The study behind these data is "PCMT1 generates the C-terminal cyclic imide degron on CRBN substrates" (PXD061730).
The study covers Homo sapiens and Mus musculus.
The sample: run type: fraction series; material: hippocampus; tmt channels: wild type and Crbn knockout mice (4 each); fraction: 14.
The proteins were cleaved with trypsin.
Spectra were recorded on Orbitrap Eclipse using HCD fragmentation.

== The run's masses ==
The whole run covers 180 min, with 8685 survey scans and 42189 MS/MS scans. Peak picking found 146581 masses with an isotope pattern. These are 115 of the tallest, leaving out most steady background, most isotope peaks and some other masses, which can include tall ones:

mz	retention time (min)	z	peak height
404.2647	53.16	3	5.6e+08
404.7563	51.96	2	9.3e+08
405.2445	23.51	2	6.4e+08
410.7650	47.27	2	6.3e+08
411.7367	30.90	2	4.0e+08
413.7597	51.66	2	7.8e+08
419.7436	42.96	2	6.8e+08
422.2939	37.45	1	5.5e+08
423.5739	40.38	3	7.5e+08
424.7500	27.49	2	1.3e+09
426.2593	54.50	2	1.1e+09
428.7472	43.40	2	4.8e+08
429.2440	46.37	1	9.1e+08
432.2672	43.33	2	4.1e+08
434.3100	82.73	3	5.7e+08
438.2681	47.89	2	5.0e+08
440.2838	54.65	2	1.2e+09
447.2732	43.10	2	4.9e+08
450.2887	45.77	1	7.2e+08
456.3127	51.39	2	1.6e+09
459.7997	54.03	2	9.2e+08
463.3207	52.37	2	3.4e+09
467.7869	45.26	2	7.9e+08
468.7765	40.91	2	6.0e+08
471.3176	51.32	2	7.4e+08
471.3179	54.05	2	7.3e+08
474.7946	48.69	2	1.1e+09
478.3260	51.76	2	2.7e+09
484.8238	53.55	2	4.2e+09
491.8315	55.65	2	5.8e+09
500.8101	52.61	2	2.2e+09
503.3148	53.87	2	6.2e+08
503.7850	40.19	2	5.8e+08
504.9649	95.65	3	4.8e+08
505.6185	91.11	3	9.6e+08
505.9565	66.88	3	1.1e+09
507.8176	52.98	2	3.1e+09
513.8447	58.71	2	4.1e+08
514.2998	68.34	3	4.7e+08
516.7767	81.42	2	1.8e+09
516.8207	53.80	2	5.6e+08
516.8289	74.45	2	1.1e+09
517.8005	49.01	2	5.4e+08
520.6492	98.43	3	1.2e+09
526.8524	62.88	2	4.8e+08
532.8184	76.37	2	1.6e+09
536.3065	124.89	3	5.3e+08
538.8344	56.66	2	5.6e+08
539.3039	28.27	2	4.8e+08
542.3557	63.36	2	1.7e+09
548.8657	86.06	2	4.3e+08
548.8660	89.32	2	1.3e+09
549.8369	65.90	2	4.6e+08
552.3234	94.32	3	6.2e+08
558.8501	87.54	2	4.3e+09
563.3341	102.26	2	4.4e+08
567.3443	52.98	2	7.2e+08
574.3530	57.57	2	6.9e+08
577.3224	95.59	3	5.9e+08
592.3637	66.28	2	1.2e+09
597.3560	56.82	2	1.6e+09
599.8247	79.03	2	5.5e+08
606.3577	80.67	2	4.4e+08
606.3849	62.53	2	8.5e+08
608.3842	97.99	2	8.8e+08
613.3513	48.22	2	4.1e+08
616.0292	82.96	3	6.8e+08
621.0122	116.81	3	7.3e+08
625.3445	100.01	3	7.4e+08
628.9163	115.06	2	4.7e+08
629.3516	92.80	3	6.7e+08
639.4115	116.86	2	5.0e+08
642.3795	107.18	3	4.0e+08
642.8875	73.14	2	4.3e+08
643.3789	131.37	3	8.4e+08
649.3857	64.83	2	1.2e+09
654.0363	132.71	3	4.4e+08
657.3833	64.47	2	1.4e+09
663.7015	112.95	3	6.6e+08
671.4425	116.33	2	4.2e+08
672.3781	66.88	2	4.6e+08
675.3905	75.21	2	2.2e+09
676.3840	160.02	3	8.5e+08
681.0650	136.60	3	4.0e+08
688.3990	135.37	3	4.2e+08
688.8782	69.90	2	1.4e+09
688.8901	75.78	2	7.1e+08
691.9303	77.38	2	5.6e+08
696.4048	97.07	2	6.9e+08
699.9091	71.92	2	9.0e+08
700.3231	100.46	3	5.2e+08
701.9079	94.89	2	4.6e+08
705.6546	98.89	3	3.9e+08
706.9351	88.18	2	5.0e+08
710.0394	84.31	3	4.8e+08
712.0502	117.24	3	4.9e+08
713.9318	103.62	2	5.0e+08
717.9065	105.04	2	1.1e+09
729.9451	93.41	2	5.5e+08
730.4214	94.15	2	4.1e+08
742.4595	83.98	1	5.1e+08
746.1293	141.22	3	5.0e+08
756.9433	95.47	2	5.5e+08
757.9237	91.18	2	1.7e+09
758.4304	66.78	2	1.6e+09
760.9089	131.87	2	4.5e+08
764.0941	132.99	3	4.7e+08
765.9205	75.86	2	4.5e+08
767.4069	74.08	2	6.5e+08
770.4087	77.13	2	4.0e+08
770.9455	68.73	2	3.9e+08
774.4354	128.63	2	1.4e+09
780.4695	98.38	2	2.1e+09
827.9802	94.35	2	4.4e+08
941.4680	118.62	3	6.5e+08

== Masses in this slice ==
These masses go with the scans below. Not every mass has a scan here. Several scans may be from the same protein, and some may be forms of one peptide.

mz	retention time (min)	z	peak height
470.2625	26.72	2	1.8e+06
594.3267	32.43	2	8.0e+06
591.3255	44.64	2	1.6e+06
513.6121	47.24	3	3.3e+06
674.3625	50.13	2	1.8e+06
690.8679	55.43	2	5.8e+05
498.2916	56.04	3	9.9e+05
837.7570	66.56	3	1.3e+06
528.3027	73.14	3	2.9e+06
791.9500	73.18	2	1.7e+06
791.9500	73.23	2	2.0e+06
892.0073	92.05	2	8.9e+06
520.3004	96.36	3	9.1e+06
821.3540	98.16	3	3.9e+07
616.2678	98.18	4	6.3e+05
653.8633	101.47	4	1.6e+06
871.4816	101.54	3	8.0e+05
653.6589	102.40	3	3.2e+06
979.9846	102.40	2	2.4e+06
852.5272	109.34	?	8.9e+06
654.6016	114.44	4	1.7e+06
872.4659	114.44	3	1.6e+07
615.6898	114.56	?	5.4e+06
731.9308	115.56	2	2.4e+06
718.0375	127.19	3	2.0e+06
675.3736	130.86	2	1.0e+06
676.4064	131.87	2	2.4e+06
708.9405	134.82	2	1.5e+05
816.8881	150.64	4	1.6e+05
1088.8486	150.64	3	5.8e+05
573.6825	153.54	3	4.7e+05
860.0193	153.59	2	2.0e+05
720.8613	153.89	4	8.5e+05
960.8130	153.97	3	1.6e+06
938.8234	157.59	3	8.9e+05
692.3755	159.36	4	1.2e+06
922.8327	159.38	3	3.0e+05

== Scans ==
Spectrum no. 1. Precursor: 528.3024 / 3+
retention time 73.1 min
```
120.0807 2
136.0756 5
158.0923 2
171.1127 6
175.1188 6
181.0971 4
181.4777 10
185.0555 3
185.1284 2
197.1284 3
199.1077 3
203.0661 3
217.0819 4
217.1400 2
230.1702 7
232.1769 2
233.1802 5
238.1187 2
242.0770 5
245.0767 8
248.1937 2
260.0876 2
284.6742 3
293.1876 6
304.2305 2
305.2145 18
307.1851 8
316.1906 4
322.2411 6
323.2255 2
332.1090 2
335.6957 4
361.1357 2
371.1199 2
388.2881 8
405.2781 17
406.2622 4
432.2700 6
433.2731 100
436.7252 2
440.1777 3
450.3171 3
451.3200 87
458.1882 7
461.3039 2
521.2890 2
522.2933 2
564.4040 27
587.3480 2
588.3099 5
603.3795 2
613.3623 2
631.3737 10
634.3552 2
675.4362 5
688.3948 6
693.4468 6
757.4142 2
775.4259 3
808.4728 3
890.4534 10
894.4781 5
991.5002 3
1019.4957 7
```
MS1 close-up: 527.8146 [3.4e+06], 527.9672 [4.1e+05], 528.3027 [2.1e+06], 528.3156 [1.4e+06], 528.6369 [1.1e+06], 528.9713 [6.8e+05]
Best hit: [+304.2071]-QPTGSDELK[+304.2071] - confident
Source protein: Trinucleotide repeat-containing gene 6B protein (Tnrc6b, Q8BKI2)
Ions assigned: 171.1127: internal-PT-CO, 181.0971: internal-PT-H2O, 185.0555: internal-SD-H2O, 199.1077: internal-PT, 203.0661: internal-SD, 217.0819: internal-DE-CO, 242.0770: internal-GSD-H2O, 245.0767: internal-DE, 260.0876: internal-GSD, 305.2145: intact tag, 332.1090: internal-SDE, 361.1357: internal-TGSD, 405.2781: a1, 433.2731: b1, 451.3200: y1, 458.1882: internal-PTGSD, 522.2933: parent-H2O³⁺, 564.4040: y2, 603.3795: a3, 613.3623: b3-H2O, 631.3737: b3, 675.4362: y3-H2O, 688.3948: b4, 693.4468: y3, 757.4142: b5-H2O, 775.4259: b5, 808.4728: y4, 890.4534: b6, 991.5002: a7, 1019.4957: b7

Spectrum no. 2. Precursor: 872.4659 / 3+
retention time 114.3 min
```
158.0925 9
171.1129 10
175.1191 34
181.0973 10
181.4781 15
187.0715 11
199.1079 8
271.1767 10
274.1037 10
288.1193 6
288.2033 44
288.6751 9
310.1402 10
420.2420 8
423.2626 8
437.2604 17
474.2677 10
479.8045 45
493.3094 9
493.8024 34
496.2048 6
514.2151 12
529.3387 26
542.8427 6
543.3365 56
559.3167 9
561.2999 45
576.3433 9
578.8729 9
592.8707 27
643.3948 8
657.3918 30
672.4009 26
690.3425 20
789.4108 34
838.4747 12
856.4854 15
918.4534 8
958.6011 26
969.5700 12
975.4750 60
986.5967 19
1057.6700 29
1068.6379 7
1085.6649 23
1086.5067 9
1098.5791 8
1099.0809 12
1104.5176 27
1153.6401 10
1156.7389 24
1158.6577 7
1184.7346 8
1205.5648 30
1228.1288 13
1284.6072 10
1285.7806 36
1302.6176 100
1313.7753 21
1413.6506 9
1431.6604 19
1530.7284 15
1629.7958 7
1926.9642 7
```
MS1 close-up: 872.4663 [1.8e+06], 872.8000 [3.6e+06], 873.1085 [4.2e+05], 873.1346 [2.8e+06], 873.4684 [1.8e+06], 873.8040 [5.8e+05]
Best hit: [+304.2071]-DRLPSIVVEPTEGEVESGELR - confident
Source protein: Protein LBH (Lbh, Q9CX60)
Ions assigned: 158.0925: y1-NH3, 171.1129: internal-PT-CO, 175.1191: y1, 181.0973: internal-PT-H2O, 187.0715: internal-EG, 199.1079: internal-PT, 271.1767: y2-NH3, 274.1037: internal-ESG, 288.1193: internal-TEG, 288.2033: y2, 288.6751: b2²⁺, 420.2420: b1, 437.2604: b5²⁺, 474.2677: y4, 493.8024: b6²⁺, 514.2151: internal-PTEGE, 543.3365: b7²⁺, 559.3167: b2-NH3, 561.2999: y5, 576.3433: b2, 592.8707: b8²⁺, 657.3918: b9²⁺, 672.4009: b3-NH3, 690.3425: y6, 789.4108: y7, 856.4854: b5-NH3, 918.4534: y8, 958.6011: a6, 969.5700: b6-NH3, 975.4750: y9, 986.5967: b6, 1057.6700: a7, 1068.6379: b7-NH3, 1085.6649: b7, 1086.5067: y10-H2O, 1098.5791: y20²⁺, 1099.0809: y20²⁺ iso1, 1104.5176: y10, 1156.7389: a8, 1184.7346: b8, 1205.5648: y11, 1284.6072: y12-H2O, 1285.7806: a9, 1302.6176: y12, 1313.7753: b9, 1413.6506: y13-H2O, 1431.6604: y13, 1530.7284: y14, 1629.7958: y15, 1926.9642: y18

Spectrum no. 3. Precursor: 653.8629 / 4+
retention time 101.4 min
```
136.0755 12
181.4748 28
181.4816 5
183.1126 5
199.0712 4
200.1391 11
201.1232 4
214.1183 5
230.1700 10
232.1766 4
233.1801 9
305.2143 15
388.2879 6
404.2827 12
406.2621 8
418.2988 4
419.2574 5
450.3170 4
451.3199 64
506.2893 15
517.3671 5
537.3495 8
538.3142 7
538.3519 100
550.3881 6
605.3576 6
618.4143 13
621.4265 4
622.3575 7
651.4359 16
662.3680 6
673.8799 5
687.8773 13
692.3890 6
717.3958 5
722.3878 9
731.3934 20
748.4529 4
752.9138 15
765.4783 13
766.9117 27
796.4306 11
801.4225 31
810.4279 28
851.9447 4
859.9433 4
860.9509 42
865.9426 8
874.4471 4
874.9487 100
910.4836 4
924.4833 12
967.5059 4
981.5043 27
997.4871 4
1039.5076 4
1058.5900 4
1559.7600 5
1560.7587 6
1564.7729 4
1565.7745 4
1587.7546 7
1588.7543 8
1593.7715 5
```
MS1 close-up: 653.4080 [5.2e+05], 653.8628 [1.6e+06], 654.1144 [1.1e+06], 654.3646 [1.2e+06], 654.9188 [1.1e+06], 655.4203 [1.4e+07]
Best hit: [+304.2071]-NSVSINRPAMSASEVNISK[+304.2071] - confident
Source protein: Triacylglycerol hydrolase DDHD2 (Ddhd2, Q80Y98)
Ions assigned: 183.1126: internal-SI-H2O, 201.1232: internal-SI, 214.1183: internal-VN, 305.2143: intact tag, 419.2574: b1, 451.3199: y1, 506.2893: b2, 538.3142: b7²⁺, 538.3519: y2, 605.3576: b3, 622.3575: b9²⁺, 651.4359: y3, 687.8773: b10²⁺, 692.3890: b4, 722.3878: b11-H2O²⁺, 731.3934: b11²⁺, 748.4529: y4-NH3, 765.4783: y4, 766.9117: b12²⁺, 801.4225: b13-H2O²⁺, 810.4279: b13²⁺, 865.9426: b14-H2O²⁺, 874.9487: b14²⁺, 924.4833: b15²⁺, 981.5043: b16²⁺, 1058.5900: b7-NH3

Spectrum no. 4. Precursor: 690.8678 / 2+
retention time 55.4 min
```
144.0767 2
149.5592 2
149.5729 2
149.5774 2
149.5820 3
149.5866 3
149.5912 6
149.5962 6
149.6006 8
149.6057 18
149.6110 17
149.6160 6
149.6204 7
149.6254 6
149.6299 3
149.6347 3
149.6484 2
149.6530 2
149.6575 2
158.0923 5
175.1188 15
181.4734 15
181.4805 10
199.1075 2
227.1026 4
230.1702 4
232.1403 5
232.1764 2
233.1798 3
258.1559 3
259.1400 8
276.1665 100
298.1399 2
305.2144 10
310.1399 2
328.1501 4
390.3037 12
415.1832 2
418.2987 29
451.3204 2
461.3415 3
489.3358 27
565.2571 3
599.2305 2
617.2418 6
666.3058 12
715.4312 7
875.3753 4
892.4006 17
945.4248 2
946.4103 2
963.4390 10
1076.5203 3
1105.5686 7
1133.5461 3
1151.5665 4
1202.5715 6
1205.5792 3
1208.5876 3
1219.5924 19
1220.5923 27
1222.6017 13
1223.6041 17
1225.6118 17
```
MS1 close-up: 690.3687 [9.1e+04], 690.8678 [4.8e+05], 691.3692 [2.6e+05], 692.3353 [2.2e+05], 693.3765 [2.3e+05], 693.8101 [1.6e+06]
Best hit: [+304.2071]-LAPETSSDTR - confident
Source protein: APC membrane recruitment protein 2 (Amer2, Q8CCJ4)
Ions assigned: 158.0923: y1-NH3, 175.1188: y1, 199.1075: internal-PE-CO, 227.1026: internal-PE, 258.1559: y2-H2O, 259.1400: y2-NH3, 276.1665: y2, 298.1399: internal-APE, 305.2144: intact tag, 310.1399: internal-PET-H2O, 328.1501: internal-PET, 390.3037: a1, 415.1832: internal-PETS, 418.2987: b1, 461.3415: a2, 489.3358: b2, 565.2571: y5, 617.2418: internal-PETSSD, 666.3058: y6, 715.4312: b4, 875.3753: y8-NH3, 892.4006: y8, 945.4248: y9-H2O, 946.4103: y9-NH3, 963.4390: y9, 1105.5686: b8

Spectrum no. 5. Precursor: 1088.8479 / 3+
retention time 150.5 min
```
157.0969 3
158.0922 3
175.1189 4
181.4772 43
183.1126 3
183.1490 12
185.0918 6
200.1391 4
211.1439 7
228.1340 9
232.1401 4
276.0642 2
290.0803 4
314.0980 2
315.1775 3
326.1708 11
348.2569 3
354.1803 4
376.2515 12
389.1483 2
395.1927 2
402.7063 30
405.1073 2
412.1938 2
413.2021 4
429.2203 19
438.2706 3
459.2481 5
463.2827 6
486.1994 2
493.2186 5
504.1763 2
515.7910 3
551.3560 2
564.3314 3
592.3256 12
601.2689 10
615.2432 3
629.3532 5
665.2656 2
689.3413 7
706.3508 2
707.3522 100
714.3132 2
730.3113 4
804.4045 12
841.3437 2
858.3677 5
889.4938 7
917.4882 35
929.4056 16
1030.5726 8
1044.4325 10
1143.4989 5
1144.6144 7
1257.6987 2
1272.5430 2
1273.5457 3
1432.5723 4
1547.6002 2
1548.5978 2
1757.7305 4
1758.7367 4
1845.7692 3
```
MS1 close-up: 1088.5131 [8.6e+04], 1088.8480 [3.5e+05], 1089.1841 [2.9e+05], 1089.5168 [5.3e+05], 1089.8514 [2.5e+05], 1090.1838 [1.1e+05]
Best hit: [+304.2071]-ASEDPLLNLVSPLDC[+57.0215]EVDAQEGDNM[+15.9949]GR - confident
Source protein: Probable aminopeptidase NPEPL1 (Npepl1, Q6NSR8)
Ions assigned: 157.0969: internal-SP-CO, 158.0922: y1-NH3, 175.1189: y1, 183.1490: internal-PL-CO, 185.0918: internal-SP, 200.1391: internal-LN-CO, 211.1439: internal-PL, 228.1340: internal-LN, 232.1401: y2, 276.0642: internal-DC[+57.0215], 290.0803: internal-C[+57.0215]E, 315.1775: y3-CH4SO, 326.1708: internal-DPL, 348.2569: a1, 376.2515: b1, 389.1483: y7-NH3²⁺, 405.1073: internal-DC[+57.0215]E, 413.2021: internal-SPLD, 429.2203: y4-CH4SO, 438.2706: internal-PLLN, 463.2827: b2, 486.1994: internal-PLDC[+57.0215], 493.2186: y4, 504.1763: internal-DC[+57.0215]EV, 551.3560: internal-PLLNL, 564.3314: a3, 592.3256: b3, 601.2689: y6-CH4SO, 615.2432: internal-PLDC[+57.0215]E, 665.2656: y6, 689.3413: b4-H2O, 707.3522: b4, 714.3132: internal-PLDC[+57.0215]EV, 730.3113: y7-CH4SO, 804.4045: b5, 858.3677: y8-CH4SO, 889.4938: a6, 917.4882: b6, 929.4056: y9-CH4SO, 1030.5726: b7, 1044.4325: y10-CH4SO, 1143.4989: y11-CH4SO, 1144.6144: b8, 1257.6987: b9, 1272.5430: y12-CH4SO, 1273.5457: y12-CH4SO iso1, 1432.5723: y13-CH4SO, 1547.6002: y14-CH4SO, 1548.5978: y14-CH4SO iso1, 1757.7305: y16-CH4SO, 1758.7367: y16-CH4SO iso1

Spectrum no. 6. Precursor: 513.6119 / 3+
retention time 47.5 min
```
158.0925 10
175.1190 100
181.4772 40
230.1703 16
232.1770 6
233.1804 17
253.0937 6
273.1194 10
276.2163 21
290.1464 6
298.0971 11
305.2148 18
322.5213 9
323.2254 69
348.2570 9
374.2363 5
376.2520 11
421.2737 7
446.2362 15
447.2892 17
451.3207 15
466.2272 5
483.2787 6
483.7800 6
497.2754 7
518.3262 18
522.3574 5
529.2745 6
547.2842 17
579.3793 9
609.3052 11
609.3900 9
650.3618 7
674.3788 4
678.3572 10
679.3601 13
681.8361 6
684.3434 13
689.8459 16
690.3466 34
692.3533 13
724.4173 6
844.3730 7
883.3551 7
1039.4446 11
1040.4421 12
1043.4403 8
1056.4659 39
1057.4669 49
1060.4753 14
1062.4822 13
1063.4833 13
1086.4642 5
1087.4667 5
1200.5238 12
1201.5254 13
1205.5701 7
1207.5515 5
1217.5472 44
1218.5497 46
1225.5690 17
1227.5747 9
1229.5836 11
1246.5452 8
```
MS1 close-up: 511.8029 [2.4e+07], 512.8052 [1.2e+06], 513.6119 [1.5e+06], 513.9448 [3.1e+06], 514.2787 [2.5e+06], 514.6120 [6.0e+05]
Best hit: [+304.2071]-AAAC[+57.0215]HDSAK[+304.2071] - probable
Source protein: APC membrane recruitment protein 2 (Amer2, Q8CCJ4)
Ions assigned: 305.2148: intact tag, 348.2570: a1, 376.2520: b1, 447.2892: b2, 451.3207: y1, 518.3262: b3, 522.3574: y2, 609.3900: y3, 650.3618: a4, 678.3572: b4, 724.4173: y4

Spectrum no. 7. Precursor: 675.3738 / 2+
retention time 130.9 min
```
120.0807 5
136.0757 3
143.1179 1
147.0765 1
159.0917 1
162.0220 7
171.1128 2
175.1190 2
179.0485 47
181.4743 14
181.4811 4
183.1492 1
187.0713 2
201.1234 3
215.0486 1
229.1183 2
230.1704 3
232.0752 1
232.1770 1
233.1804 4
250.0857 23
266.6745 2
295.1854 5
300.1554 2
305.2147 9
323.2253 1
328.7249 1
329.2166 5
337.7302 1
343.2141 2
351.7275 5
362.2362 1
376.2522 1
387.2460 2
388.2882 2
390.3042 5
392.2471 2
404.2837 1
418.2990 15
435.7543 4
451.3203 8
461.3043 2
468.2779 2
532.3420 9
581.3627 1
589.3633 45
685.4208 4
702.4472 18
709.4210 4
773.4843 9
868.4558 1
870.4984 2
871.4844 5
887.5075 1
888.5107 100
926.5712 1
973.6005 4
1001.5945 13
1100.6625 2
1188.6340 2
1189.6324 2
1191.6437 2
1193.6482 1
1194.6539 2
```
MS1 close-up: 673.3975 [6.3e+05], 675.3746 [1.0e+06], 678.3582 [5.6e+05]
Best hit: [+304.2071]-LNGLADLVAC[+57.0215] - confident
Source protein: Prolyl endopeptidase-like (Prepl, Q8C167)
Ions assigned: 143.1179: internal-GL-CO, 171.1128: internal-GL, 179.0485: y1, 187.0713: internal-AD, 201.1234: internal-DL-CO, 229.1183: internal-DL, 232.0752: y2-H2O, 250.0857: y2, 300.1554: internal-LAD, 305.2147: intact tag, 390.3042: a1, 418.2990: b1, 532.3420: b2, 589.3633: b3, 685.4208: b4-NH3, 702.4472: b4, 773.4843: b5, 870.4984: b6-H2O, 871.4844: b6-NH3, 888.5107: b6, 973.6005: a7, 1001.5945: b7, 1100.6625: b8

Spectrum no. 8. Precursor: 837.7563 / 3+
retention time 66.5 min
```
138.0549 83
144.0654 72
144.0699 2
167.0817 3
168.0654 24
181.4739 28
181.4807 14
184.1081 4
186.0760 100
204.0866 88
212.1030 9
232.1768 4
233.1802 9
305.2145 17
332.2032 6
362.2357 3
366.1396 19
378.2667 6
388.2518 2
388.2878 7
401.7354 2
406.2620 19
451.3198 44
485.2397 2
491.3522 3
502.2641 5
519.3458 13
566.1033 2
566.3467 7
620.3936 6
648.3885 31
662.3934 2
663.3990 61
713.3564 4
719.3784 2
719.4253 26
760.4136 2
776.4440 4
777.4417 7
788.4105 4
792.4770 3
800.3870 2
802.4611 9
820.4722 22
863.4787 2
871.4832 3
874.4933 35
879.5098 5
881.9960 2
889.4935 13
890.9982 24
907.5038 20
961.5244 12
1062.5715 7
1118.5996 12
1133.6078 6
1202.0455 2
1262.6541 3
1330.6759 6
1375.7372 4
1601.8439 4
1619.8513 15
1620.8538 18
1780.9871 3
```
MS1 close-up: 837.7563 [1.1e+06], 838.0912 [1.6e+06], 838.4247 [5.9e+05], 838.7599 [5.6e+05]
Best hit: [+304.2071]-TLEATSPNPDK[+304.2071] with O-linked sugar of composition HexNAc2Hex2 (+730.264 Da) (unlocalised) - probable
Source protein: G-protein coupled receptor 37-like 1 (Gpr37l1, Q99JG2)
Ions assigned: 138.0549: ox HexNAc fragment, 144.0654: ox HexNAc fragment, 168.0654: ox HexNAc-2H2O, 184.1081: internal-PN-CO, 186.0760: ox HexNAc-H2O, 204.0866: ox HexNAc, 212.1030: internal-PN, 305.2145: intact tag, 332.2032: y3²⁺, 366.1396: ox HexHexNAc, 378.2667: a1, 406.2620: b1, 451.3198: y1, 491.3522: a2, 519.3458: b2, 566.3467: y2, 620.3936: a3, 648.3885: b3, 663.3990: y3, 719.4253: b4, 760.4136: y4-NH3, 777.4417: y4, 792.4770: a5, 802.4611: b5-H2O, 820.4722: b5, 874.4933: y5, 879.5098: a6, 889.4935: b6-H2O, 890.9982: Y0²⁺, 907.5038: b6, 961.5244: y6, 1062.5715: y7, 1118.5996: b8, 1133.6078: y8, 1262.6541: y9, 1330.6759: b10, 1375.7372: y10, 1780.9871: Y0

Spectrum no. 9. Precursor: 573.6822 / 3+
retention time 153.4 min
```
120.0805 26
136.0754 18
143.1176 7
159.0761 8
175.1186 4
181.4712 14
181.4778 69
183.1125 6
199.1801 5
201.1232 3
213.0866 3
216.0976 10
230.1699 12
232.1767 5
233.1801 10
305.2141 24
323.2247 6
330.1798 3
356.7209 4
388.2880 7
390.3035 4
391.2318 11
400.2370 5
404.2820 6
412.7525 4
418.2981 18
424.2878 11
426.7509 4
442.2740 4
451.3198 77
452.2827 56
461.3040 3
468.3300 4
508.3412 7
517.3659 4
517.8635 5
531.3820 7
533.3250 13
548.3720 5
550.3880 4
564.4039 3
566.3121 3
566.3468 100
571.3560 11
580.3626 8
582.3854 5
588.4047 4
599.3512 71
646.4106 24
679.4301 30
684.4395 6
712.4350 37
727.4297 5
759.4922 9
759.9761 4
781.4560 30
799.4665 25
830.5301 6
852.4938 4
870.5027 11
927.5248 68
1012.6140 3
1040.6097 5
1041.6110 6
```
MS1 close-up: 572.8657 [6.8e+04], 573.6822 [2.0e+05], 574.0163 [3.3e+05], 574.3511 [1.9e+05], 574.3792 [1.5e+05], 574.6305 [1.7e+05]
Best hit: [+304.2071]-FFLSAGLIDK[+304.2071] - confident
Source protein: Transmembrane protein 43 (Tmem43, Q9DBS1)
Ions assigned: 120.0805: imm. F, 159.0761: internal-SA, 183.1125: internal-LS-H2O, 201.1232: internal-LS, 216.0976: internal-SAG, 305.2141: intact tag, 424.2878: a1, 451.3198: y1, 452.2827: b1, 566.3468: y2, 571.3560: a2, 599.3512: b2, 679.4301: y3, 684.4395: a3, 712.4350: b3, 781.4560: b4-H2O, 799.4665: b4, 852.4938: b5-H2O, 870.5027: b5, 927.5248: b6, 1012.6140: a7, 1040.6097: b7, 1041.6110: b7 iso1

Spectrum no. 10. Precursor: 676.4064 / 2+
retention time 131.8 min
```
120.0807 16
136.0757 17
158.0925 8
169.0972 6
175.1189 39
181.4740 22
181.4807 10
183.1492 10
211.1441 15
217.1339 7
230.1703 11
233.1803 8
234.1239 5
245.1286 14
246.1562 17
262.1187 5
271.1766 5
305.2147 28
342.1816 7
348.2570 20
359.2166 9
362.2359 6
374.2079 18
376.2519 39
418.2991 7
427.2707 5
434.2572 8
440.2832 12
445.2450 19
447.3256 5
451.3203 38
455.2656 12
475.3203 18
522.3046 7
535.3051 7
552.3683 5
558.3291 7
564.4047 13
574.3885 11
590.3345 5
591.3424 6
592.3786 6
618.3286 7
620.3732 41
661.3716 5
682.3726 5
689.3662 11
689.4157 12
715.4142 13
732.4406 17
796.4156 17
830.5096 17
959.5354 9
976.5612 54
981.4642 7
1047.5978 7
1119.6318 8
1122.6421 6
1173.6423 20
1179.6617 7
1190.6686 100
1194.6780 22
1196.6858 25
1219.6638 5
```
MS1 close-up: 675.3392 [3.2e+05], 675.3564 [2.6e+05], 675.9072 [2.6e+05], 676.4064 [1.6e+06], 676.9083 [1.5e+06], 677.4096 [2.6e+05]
Best hit: [+304.2071]-APFPLYALR - probable
Source protein: Guanine nucleotide-exchange factor SEC12 (Preb, Q9WUQ2)
Ions assigned: 120.0807: imm. F, 136.0757: imm. Y, 158.0925: y1-NH3, 175.1189: y1, 271.1766: y2-NH3, 305.2147: intact tag, 342.1816: internal-PFP, 348.2570: a1, 374.2079: internal-PLY, 376.2519: b1, 445.2450: internal-PLYA, 455.2656: internal-PFPL, 522.3046: y4, 558.3291: internal-PLYAL, 592.3786: a3, 618.3286: internal-PFPLY, 620.3732: b3, 689.3662: internal-PFPLYA, 715.4142: y6-NH3, 732.4406: y6, 830.5096: b5, 959.5354: y8-NH3, 976.5612: y8

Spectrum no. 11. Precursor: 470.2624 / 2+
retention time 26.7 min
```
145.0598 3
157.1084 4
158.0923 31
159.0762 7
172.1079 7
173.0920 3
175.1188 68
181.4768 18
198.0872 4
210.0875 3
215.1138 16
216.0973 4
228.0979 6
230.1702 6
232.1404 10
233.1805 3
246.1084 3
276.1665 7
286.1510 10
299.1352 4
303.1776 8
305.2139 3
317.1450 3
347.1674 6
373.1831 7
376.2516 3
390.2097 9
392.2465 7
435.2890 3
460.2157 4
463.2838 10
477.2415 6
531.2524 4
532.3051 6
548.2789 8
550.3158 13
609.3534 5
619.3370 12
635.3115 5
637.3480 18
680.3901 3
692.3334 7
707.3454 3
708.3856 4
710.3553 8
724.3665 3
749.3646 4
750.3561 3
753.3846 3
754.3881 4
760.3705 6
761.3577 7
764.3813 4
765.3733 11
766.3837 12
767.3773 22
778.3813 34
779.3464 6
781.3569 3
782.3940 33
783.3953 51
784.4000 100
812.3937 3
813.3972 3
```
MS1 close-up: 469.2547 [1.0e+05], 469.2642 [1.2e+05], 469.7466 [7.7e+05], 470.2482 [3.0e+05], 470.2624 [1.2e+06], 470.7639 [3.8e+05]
Best hit: [+304.2071]-SASSAGR - confident
Source protein: Uncharacterized protein (6330403K07Rik, Q9D3C2)
Ions assigned: 157.1084: y1-H2O, 158.0923: y1-NH3, 175.1188: y1, 198.0872: internal-SAG-H2O, 215.1138: y2-NH3, 216.0973: internal-SAG, 228.0979: internal-ASS-H2O, 232.1404: y2, 246.1084: internal-ASS, 286.1510: y3-NH3, 303.1776: y3, 305.2139: intact tag, 317.1450: internal-ASSA, 373.1831: y4-NH3, 390.2097: y4, 392.2465: b1, 435.2890: a2, 460.2157: y5-NH3, 463.2838: b2, 477.2415: y5, 531.2524: y6-NH3, 532.3051: b3-H2O, 548.2789: y6, 550.3158: b3, 609.3534: a4, 619.3370: b4-H2O, 637.3480: b4, 680.3901: a5, 708.3856: b5

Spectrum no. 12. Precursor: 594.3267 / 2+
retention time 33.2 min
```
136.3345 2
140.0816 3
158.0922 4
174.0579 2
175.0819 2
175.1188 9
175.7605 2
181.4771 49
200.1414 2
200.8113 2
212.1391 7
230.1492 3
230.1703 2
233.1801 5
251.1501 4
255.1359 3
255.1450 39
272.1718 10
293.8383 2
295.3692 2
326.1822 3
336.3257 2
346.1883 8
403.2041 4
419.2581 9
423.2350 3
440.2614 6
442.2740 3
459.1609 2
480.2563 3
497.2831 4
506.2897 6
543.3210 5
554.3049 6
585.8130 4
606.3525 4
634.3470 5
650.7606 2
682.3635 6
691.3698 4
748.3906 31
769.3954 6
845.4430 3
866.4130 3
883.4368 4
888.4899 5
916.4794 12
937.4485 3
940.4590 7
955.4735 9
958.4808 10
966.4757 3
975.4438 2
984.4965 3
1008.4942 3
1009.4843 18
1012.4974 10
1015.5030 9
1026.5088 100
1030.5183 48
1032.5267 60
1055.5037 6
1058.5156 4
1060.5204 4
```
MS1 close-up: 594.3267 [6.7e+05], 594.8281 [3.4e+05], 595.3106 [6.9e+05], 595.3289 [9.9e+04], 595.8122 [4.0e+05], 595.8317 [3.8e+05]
Best hit: [+304.2071]-NSQGGPAPR - confident
Source protein: Trinucleotide repeat-containing gene 6B protein (Tnrc6b, Q8BKI2)
Ions assigned: 158.0922: y1-NH3, 175.1188: y1, 255.1450: y2-NH3, 272.1718: y2, 326.1822: y3-NH3, 419.2581: b1, 423.2350: y4-NH3, 440.2614: y4, 480.2563: y5-NH3, 497.2831: y5, 506.2897: b2, 554.3049: y6, 585.8130: parent-NH3²⁺, 606.3525: a3, 634.3470: b3, 682.3635: y7, 691.3698: b4, 748.3906: b5, 769.3954: y8, 845.4430: b6, 888.4899: a7, 916.4794: b7

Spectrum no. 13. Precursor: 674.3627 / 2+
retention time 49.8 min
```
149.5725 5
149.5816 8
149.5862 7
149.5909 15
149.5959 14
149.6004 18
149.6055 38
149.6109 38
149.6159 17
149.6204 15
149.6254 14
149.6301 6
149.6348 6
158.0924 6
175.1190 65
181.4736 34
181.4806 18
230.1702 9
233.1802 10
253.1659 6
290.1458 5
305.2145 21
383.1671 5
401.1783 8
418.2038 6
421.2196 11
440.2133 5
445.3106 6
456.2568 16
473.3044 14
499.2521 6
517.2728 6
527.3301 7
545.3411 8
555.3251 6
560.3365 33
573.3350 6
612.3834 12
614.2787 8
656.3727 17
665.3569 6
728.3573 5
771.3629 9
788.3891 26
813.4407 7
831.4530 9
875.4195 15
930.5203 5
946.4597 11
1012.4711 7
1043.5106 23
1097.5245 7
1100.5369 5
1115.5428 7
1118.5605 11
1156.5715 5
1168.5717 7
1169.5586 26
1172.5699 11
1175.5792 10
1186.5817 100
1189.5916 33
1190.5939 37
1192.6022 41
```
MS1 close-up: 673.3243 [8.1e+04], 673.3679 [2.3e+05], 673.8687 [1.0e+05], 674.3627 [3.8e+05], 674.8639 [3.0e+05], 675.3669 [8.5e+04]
Best hit: [+304.2071]-PASPSSVQDR - confident
Source protein: Transport and Golgi organization protein 1 homolog (Mia3, Q8BI84)
Ions assigned: 158.0924: y1-NH3, 175.1190: y1, 290.1458: y2, 305.2145: intact tag, 401.1783: y3-NH3, 418.2038: y3, 445.3106: a2, 473.3044: b2, 499.2521: internal-PSSVQ, 517.2728: y4, 560.3365: b3, 614.2787: internal-PSSVQD, 665.3569: parent-H2O²⁺, 771.3629: y7-NH3, 788.3891: y7, 813.4407: b6-H2O, 831.4530: b6, 875.4195: y8, 930.5203: b7, 946.4597: y9, 1156.5715: b9-NH3

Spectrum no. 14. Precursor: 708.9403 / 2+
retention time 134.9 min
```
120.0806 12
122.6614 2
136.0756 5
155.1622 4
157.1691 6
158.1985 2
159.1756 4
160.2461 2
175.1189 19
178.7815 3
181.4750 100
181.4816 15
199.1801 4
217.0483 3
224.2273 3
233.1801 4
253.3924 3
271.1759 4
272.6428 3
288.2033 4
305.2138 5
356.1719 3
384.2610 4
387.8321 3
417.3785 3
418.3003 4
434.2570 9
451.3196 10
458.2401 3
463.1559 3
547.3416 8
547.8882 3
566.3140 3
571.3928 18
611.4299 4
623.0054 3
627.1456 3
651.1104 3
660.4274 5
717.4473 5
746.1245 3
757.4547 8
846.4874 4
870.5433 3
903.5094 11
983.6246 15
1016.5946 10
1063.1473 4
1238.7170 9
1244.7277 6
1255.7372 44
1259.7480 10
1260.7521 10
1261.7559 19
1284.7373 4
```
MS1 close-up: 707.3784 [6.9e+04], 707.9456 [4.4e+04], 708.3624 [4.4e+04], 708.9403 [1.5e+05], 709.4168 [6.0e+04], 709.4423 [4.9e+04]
Best hit: [+304.2071]-ELGITPTIIR - likely; [+304.2071]-ELIGTPTIIR - unlikely
The order of two neighbouring residues is in doubt.
Source protein: Probable aminopeptidase NPEPL1 (Npepl1, Q6NSR8), if the peptide is right
Ions assigned under the best match: 175.1189: y1, 271.1759: y2-NH3, 288.2033: y2, 305.2138: intact tag, 384.2610: y3-NH3, 434.2570: b1, 547.3416: b2, 717.4473: b4, 870.5433: y8, 983.6246: y9, 1016.5946: b7

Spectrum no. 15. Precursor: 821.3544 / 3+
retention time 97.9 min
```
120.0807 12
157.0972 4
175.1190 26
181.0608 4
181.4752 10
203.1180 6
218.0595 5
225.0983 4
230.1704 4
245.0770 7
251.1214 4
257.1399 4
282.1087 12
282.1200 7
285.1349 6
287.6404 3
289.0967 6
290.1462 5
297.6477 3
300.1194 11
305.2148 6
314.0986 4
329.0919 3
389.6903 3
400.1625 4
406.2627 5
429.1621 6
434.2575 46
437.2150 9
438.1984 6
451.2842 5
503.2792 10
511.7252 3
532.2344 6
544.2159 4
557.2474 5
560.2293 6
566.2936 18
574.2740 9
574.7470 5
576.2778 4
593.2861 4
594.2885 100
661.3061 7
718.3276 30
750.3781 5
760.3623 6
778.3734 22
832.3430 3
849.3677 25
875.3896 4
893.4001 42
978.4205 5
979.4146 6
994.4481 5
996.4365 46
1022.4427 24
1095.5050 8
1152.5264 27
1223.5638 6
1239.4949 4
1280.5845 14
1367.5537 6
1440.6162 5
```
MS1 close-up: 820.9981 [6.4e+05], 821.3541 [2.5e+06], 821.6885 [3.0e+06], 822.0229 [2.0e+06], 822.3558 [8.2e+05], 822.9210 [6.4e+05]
Best hit: [+304.2071]-EC[+57.0215]PSDEC[+57.0215]GAGVFMGSHFDR - confident
Source protein: Ubiquitin-ribosomal protein eS31 fusion protein (Rps27a, P62983)
Ions assigned: 120.0807: imm. F, 157.0972: internal-GV, 175.1190: y1, 218.0595: internal-C[+57.0215]G, 225.0983: internal-SH, 245.0770: internal-DE, 257.1399: internal-HF-CO, 282.1087: internal-PSD-H2O, 282.1200: internal-GSH, 285.1349: internal-HF, 287.6404: y4²⁺, 289.0967: internal-C[+57.0215]GA, 290.1462: y2, 300.1194: internal-PSD, 305.2148: intact tag, 400.1625: internal-HFD, 406.2627: a1, 429.1621: internal-PSDE, 434.2575: b1, 437.2150: y3, 557.2474: y4-NH3, 566.2936: a2, 574.2740: y4, 576.2778: b2-H2O, 594.2885: b2, 661.3061: y5, 718.3276: y6, 750.3781: a4, 760.3623: b4-H2O, 778.3734: b4, 832.3430: y7-NH3, 849.3677: y7, 875.3896: b5-H2O, 893.4001: b5, 978.4205: y8-H2O, 979.4146: y8-NH3, 994.4481: a6, 996.4365: y8, 1022.4427: b6, 1095.5050: y9, 1152.5264: y10, 1223.5638: y11, 1239.4949: b8, 1280.5845: y12, 1367.5537: b10, 1440.6162: y13

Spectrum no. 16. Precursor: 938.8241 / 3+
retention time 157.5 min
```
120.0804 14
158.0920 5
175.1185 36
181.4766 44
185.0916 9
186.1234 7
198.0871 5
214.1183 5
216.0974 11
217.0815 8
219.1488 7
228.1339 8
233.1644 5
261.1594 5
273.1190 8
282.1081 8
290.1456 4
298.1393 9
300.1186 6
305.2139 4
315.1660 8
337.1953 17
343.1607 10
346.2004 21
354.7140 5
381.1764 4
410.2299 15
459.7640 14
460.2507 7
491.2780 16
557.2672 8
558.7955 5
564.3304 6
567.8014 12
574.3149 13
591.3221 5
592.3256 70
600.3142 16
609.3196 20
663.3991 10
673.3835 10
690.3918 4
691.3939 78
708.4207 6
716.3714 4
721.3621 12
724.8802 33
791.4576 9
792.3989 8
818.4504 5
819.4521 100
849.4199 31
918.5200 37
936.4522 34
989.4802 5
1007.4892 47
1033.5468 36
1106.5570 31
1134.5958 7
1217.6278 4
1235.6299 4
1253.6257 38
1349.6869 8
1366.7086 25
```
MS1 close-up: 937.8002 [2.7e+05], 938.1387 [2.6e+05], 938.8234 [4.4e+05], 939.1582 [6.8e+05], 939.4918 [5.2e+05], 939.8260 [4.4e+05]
Best hit: [+304.2071]-GETVQVDTTNVLFVASGAFNGLDR - confident
Source protein: ATP-dependent clpX-like chaperone, mitochondrial (Clpx, Q9JHS4)
Ions assigned: 120.0804: imm. F, 158.0920: y1-NH3, 175.1185: y1, 186.1234: internal-NV-CO, 198.0871: internal-TN-H2O, 214.1183: internal-NV, 216.0974: internal-TN, 217.0815: internal-DT, 228.1339: internal-VQ, 233.1644: internal-LF-CO, 261.1594: internal-LF, 273.1190: y2-NH3, 290.1456: y2, 305.2139: intact tag, 315.1660: internal-TNV, 343.1607: internal-QVD, 460.2507: y4, 491.2780: b2, 557.2672: y5-NH3, 564.3304: a3, 574.3149: b3-H2O, 592.3256: b3, 663.3991: a4, 673.3835: b4-H2O, 691.3939: b4, 721.3621: y6, 724.8802: y14-NH3²⁺, 791.4576: a5, 792.3989: y7, 819.4521: b5, 849.4199: y8, 918.5200: b6, 936.4522: y9, 989.4802: y10-H2O, 1007.4892: y10, 1033.5468: b7, 1106.5570: y11, 1134.5958: b8, 1217.6278: b9-H2O, 1253.6257: y12, 1349.6869: b10, 1366.7086: y13

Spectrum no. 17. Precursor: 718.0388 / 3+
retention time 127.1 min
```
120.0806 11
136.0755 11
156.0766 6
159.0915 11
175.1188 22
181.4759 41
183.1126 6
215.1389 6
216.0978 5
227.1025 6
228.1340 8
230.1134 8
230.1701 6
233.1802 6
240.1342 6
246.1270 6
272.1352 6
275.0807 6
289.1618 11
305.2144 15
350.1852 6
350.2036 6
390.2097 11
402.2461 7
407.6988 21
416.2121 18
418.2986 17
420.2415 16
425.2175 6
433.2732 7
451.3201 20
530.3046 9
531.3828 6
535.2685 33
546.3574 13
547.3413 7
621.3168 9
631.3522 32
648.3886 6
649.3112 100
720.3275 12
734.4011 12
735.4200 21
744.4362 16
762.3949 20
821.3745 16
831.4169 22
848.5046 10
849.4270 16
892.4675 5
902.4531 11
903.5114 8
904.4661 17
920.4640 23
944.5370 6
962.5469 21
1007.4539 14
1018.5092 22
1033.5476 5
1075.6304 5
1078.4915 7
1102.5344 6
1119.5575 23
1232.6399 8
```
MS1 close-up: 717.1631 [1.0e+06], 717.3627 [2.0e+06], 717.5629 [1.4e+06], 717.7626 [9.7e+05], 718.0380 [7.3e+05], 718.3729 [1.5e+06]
Best hit: [+304.2071]-DDNISALTNC[+57.0215]ITQLNR - confident
Source protein: Transport and Golgi organization protein 1 homolog (Mia3, Q8BI84)
Ions assigned: 175.1188: y1, 215.1389: internal-LT, 216.0978: internal-TN, 228.1340: internal-NI, 230.1134: internal-TQ, 272.1352: y2-NH3, 275.0807: internal-NC[+57.0215], 289.1618: y2, 305.2144: intact tag, 402.2461: y3, 420.2415: b1, 530.3046: y4, 535.2685: b2, 621.3168: a3, 631.3522: y5, 649.3112: b3, 734.4011: a4, 744.4362: y6, 762.3949: b4, 831.4169: b5-H2O, 849.4270: b5, 892.4675: a6, 902.4531: b6-H2O, 904.4661: y7, 920.4640: b6, 1018.5092: y8, 1033.5476: b7, 1102.5344: y9-NH3, 1119.5575: y9, 1232.6399: y10

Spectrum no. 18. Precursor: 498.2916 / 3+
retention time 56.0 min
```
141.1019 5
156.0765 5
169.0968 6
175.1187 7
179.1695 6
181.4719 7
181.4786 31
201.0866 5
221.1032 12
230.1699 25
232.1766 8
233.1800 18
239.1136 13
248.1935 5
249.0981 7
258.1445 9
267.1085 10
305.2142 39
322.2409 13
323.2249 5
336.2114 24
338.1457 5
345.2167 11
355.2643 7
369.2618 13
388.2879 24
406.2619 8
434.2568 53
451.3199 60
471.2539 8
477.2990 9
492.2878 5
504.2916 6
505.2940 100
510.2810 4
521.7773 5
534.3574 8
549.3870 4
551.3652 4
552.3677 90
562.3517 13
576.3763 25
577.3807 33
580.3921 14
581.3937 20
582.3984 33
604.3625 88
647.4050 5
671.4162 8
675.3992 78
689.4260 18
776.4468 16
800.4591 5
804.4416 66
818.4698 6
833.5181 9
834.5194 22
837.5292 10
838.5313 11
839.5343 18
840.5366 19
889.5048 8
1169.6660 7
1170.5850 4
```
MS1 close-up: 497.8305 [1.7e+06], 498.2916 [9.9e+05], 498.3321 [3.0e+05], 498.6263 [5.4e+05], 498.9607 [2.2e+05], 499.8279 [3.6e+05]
Best hit: [+304.2071]-EAVAEHTK[+304.2071] - confident
Source protein: Prolyl endopeptidase-like (Prepl, Q8C167)
Ions assigned: 201.0866: internal-AE, 221.1032: internal-HT-H2O, 239.1136: internal-HT, 249.0981: internal-EH-H2O, 267.1085: internal-EH, 305.2142: intact tag, 336.2114: y3-H2O²⁺, 338.1457: internal-AEH, 345.2167: y3²⁺, 406.2619: a1, 434.2568: b1, 451.3199: y1, 471.2539: b6²⁺, 477.2990: a2, 492.2878: parent-H2O³⁺, 505.2940: b2, 521.7773: b7²⁺, 534.3574: y2-H2O, 552.3677: y2, 604.3625: b3, 647.4050: a4, 671.4162: y3-H2O, 675.3992: b4, 689.4260: y3, 776.4468: a5, 800.4591: y4-H2O, 804.4416: b5, 818.4698: y4, 889.5048: y5

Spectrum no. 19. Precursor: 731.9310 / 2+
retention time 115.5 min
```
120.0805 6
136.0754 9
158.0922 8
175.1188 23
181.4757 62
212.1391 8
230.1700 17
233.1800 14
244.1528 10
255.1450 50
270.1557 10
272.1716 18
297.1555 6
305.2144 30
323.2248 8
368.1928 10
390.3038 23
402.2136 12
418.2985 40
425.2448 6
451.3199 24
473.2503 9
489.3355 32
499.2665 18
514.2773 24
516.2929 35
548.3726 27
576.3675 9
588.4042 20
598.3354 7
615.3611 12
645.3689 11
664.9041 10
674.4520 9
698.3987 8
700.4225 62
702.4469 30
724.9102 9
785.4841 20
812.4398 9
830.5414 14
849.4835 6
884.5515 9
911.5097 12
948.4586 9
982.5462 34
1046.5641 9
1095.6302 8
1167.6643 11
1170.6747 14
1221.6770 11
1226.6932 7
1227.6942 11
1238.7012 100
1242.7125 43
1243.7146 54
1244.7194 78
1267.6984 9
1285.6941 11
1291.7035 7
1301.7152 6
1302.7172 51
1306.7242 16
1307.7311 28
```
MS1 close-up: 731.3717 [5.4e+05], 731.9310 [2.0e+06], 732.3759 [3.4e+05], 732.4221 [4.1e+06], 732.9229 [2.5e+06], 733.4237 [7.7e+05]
Best hit: [+304.2071]-LASIEQATGIR - probable
Source protein: Methionine synthase (Mtr, A6H5Y3)
Ions assigned: 158.0922: y1-NH3, 175.1188: y1, 305.2144: intact tag, 390.3038: a1, 418.2985: b1, 489.3355: b2, 514.2773: y10-H2O²⁺, 548.3726: a3, 576.3675: b3, 645.3689: y6

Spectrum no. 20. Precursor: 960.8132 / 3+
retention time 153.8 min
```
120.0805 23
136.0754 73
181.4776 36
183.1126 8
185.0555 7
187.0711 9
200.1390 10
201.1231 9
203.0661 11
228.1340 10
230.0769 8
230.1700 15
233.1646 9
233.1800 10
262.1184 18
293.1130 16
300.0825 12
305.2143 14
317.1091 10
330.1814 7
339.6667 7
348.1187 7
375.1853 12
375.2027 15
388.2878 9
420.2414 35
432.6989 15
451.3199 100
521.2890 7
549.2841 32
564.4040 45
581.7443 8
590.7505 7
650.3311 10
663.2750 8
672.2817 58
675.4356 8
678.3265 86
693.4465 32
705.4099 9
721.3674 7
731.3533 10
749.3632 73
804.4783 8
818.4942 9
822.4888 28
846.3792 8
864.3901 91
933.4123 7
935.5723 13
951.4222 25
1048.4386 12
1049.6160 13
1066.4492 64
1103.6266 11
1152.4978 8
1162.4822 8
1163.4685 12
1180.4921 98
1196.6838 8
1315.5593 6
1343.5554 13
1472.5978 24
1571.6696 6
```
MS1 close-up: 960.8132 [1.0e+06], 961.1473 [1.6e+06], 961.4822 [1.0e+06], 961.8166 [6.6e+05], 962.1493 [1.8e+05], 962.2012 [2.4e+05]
Best hit: [+304.2071]-DEEADSDNYEVLFNLEELK[+304.2071] - confident
Source protein: Prolyl endopeptidase-like (Prepl, Q8C167)
Ions assigned: 120.0805: imm. F, 136.0754: imm. Y, 185.0555: internal-DS-H2O, 187.0711: internal-AD, 200.1390: internal-NL-CO, 203.0661: internal-DS, 228.1340: internal-NL, 230.0769: internal-DN, 262.1184: internal-FN, 293.1130: internal-YE, 305.2143: intact tag, 317.1091: internal-SDN, 375.2027: internal-LFN, 420.2414: b1, 451.3199: y1, 521.2890: a2, 549.2841: b2, 564.4040: y2, 650.3311: a3, 675.4356: y3-H2O, 678.3265: b3, 693.4465: y3, 721.3674: a4, 731.3533: b4-H2O, 749.3632: b4, 804.4783: y4-H2O, 822.4888: y4, 846.3792: b5-H2O, 864.3901: b5, 933.4123: b6-H2O, 935.5723: y5, 951.4222: b6, 1048.4386: b7-H2O, 1049.6160: y6, 1066.4492: b7, 1152.4978: a8, 1162.4822: b8-H2O, 1163.4685: b8-NH3, 1180.4921: b8, 1196.6838: y7, 1315.5593: a9, 1343.5554: b9, 1472.5978: b10, 1571.6696: b11

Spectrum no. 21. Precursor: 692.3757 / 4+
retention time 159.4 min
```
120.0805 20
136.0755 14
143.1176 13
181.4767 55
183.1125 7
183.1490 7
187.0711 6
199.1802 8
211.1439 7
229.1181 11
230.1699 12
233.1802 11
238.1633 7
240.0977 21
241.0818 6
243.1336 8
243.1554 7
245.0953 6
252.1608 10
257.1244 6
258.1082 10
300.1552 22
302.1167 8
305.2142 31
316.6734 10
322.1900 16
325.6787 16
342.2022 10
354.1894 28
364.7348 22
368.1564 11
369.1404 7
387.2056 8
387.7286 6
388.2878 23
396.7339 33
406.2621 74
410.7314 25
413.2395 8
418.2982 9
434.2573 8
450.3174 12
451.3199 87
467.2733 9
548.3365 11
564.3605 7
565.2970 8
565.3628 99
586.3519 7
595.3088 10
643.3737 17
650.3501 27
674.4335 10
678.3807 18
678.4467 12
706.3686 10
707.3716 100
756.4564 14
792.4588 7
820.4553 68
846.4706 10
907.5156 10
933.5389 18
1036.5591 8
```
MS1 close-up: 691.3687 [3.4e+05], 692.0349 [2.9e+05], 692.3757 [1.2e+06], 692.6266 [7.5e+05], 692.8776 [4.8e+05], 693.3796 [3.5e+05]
Best hit: [+304.2071]-TPM[+15.9949]GIILDALEQQEDNINK[+304.2071] - confident
Source protein: PRA1 family protein 3 (Arl6ip5, Q8R5J9)
Ions assigned: 187.0711: internal-DA, 229.1181: internal-LD, 240.0977: internal-EQ-H2O, 243.1336: internal-LE, 245.0953: internal-PM[+15.9949], 257.1244: internal-QQ, 258.1082: internal-EQ, 300.1552: internal-LDA, 302.1167: internal-PM[+15.9949]G, 305.2142: intact tag, 342.2022: internal-ILD, 406.2621: b1, 413.2395: internal-ILDA, 451.3199: y1, 548.3365: y2-NH3, 565.3628: y2, 586.3519: b3-CH4SO, 643.3737: b4-CH4SO, 650.3501: b3, 678.4467: y3, 707.3716: b4, 756.4564: b5-CH4SO, 792.4588: a5, 820.4553: b5, 907.5156: y5, 933.5389: b6, 1036.5591: y6

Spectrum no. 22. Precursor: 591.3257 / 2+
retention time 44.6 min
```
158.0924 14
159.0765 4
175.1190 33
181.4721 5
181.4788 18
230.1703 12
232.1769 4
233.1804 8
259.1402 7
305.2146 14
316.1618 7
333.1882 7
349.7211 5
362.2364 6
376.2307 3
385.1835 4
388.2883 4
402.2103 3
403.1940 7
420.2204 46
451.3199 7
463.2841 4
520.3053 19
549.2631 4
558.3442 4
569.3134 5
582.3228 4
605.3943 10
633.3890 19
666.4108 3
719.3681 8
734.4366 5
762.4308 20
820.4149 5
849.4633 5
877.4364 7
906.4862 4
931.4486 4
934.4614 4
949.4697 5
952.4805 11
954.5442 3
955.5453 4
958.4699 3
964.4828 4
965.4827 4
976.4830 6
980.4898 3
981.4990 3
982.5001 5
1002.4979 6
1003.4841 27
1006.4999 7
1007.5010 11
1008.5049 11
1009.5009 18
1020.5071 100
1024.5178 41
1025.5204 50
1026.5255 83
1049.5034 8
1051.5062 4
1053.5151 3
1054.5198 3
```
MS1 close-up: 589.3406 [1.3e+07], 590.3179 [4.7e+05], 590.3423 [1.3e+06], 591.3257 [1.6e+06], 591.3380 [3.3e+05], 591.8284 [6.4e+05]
Best hit: [+304.2071]-GTGLESGTR - confident
Source protein: cAMP and cAMP-inhibited cGMP 3',5'-cyclic phosphodiesterase 10A (Pde10a, Q8CA95)
Ions assigned: 158.0924: y1-NH3, 175.1190: y1, 259.1402: y2-NH3, 305.2146: intact tag, 316.1618: y3-NH3, 333.1882: y3, 362.2364: b1, 402.2103: y4-H2O, 403.1940: y4-NH3, 420.2204: y4, 463.2841: b2, 520.3053: b3, 549.2631: y5, 582.3228: parent-H2O²⁺, 605.3943: a4, 633.3890: b4, 719.3681: y7, 734.4366: a5, 762.4308: b5, 820.4149: y8, 849.4633: b6, 906.4862: b7

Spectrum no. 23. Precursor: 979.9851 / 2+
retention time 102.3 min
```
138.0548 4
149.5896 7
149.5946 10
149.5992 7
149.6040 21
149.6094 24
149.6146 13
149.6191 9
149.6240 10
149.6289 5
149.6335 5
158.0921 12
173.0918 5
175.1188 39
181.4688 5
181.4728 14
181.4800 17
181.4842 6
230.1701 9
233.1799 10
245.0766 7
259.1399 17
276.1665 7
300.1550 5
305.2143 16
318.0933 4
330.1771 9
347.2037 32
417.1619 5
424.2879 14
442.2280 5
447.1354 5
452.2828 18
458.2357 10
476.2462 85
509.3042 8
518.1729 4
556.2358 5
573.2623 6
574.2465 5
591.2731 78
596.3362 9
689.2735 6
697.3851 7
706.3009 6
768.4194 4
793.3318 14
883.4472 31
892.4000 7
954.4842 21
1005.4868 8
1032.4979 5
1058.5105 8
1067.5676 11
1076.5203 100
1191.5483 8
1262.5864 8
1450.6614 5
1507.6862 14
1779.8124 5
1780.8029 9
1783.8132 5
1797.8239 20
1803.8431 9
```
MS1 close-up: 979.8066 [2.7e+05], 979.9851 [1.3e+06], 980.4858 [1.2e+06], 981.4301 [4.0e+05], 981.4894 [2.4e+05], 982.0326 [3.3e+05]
Best hit: [+304.2071]-FGSTADALVSDDEATR - confident
Source protein: Transport and Golgi organization protein 1 homolog (Mia3, Q8BI84)
Ions assigned: 158.0921: y1-NH3, 173.0918: internal-TA, 175.1188: y1, 245.0766: internal-DE, 259.1399: y2-NH3, 276.1665: y2, 300.1550: internal-DAL, 305.2143: intact tag, 318.0933: internal-SDD, 330.1771: y3-NH3, 347.2037: y3, 417.1619: internal-VSDD, 424.2879: a1, 447.1354: internal-SDDE, 452.2828: b1, 458.2357: y4-H2O, 476.2462: y4, 509.3042: b2, 573.2623: y5-H2O, 574.2465: y5-NH3, 591.2731: y5, 596.3362: b3, 689.2735: y6-NH3, 697.3851: b4, 706.3009: y6, 768.4194: b5, 793.3318: y7, 883.4472: b6, 892.4000: y8, 954.4842: b7, 1005.4868: y9, 1058.5105: y10-H2O, 1067.5676: b8, 1076.5203: y10, 1191.5483: y11, 1262.5864: y12, 1450.6614: y14, 1507.6862: y15

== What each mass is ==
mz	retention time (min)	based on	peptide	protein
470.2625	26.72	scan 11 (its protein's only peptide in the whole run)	[+304.2071]-SASSAGR	Uncharacterized protein (Q9D3C2) (rests on one peptide)
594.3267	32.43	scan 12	[+304.2071]-NSQGGPAPR	Tnrc6b
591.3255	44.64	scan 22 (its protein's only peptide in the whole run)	[+304.2071]-GTGLESGTR	Pde10a (rests on one peptide)
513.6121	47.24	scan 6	[+304.2071]-AAAC[+57.0215]HDSAK[+304.2071]	Amer2
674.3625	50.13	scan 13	[+304.2071]-PASPSSVQDR	Mia3
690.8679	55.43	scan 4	[+304.2071]-LAPETSSDTR	Amer2
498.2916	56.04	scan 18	[+304.2071]-EAVAEHTK[+304.2071]	Prepl
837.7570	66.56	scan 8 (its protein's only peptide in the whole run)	[+304.2071]-TLEATSPNPDK[+304.2071], carrying O-linked sugar of composition HexNAc2Hex2 (+730.264 Da) at an undetermined site	Gpr37l1 (rests on one peptide)
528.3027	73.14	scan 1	[+304.2071]-QPTGSDELK[+304.2071]	Tnrc6b
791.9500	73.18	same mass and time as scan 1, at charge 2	[+304.2071]-QPTGSDELK[+304.2071]	Tnrc6b
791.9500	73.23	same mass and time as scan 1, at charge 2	[+304.2071]-QPTGSDELK[+304.2071]	Tnrc6b
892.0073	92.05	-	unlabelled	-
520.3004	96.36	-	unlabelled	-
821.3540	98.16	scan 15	[+304.2071]-EC[+57.0215]PSDEC[+57.0215]GAGVFMGSHFDR	Rps27a
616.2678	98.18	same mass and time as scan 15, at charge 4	[+304.2071]-EC[+57.0215]PSDEC[+57.0215]GAGVFMGSHFDR	Rps27a
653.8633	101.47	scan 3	[+304.2071]-NSVSINRPAMSASEVNISK[+304.2071]	Ddhd2
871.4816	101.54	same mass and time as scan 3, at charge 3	[+304.2071]-NSVSINRPAMSASEVNISK[+304.2071]	Ddhd2
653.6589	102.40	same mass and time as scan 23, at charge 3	[+304.2071]-FGSTADALVSDDEATR	Mia3
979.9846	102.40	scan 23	[+304.2071]-FGSTADALVSDDEATR	Mia3
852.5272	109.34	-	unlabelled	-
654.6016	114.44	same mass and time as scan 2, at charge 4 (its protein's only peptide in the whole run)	[+304.2071]-DRLPSIVVEPTEGEVESGELR	Lbh (rests on one peptide)
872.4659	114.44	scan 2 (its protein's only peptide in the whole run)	[+304.2071]-DRLPSIVVEPTEGEVESGELR	Lbh (rests on one peptide)
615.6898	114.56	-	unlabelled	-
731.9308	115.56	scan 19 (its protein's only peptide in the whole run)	[+304.2071]-LASIEQATGIR	Mtr (rests on one peptide)
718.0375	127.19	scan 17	[+304.2071]-DDNISALTNC[+57.0215]ITQLNR	Mia3
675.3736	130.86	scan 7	[+304.2071]-LNGLADLVAC[+57.0215]	Prepl
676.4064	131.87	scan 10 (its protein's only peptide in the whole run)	[+304.2071]-APFPLYALR	Preb (rests on one peptide)
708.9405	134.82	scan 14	[+304.2071]-ELGITPTIIR (uncertain)	Npepl1, if the peptide is right
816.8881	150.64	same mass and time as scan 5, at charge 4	[+304.2071]-ASEDPLLNLVSPLDC[+57.0215]EVDAQEGDNM[+15.9949]GR	Npepl1
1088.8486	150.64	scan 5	[+304.2071]-ASEDPLLNLVSPLDC[+57.0215]EVDAQEGDNM[+15.9949]GR	Npepl1
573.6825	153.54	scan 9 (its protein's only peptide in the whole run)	[+304.2071]-FFLSAGLIDK[+304.2071]	Tmem43 (rests on one peptide)
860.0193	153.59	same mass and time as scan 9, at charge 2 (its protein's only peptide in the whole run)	[+304.2071]-FFLSAGLIDK[+304.2071]	Tmem43 (rests on one peptide)
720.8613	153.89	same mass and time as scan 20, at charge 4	[+304.2071]-DEEADSDNYEVLFNLEELK[+304.2071]	Prepl
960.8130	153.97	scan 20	[+304.2071]-DEEADSDNYEVLFNLEELK[+304.2071]	Prepl
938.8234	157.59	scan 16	[+304.2071]-GETVQVDTTNVLFVASGAFNGLDR	Clpx
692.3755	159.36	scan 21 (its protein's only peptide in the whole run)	[+304.2071]-TPM[+15.9949]GIILDALEQQEDNINK[+304.2071]	Arl6ip5 (rests on one peptide)
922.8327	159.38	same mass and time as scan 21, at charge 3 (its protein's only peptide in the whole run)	[+304.2071]-TPM[+15.9949]GIILDALEQQEDNINK[+304.2071]	Arl6ip5 (rests on one peptide)

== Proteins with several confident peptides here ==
- Scans 1 and 12: 2 peptides of Trinucleotide repeat-containing gene 6B protein (Tnrc6b, Q8BKI2). These scans cover residues 550-558 and 947-955 of its 1810 residues.
- Scans 4 and 6: 2 peptides of APC membrane recruitment protein 2 (Amer2, Q8CCJ4). These scans cover residues 469-478 and 662-670 of its 672 residues.
- Scans 7, 18 and 20: 3 peptides of Prolyl endopeptidase-like (Prepl, Q8C167). These scans cover residues 132-150, 527-536 and 660-667 of its 725 residues.
- Scans 13, 17 and 23: 3 peptides of Transport and Golgi organization protein 1 homolog (Mia3, Q8BI84). These scans cover residues 281-296, 1426-1441 and 1913-1922 of its 1930 residues.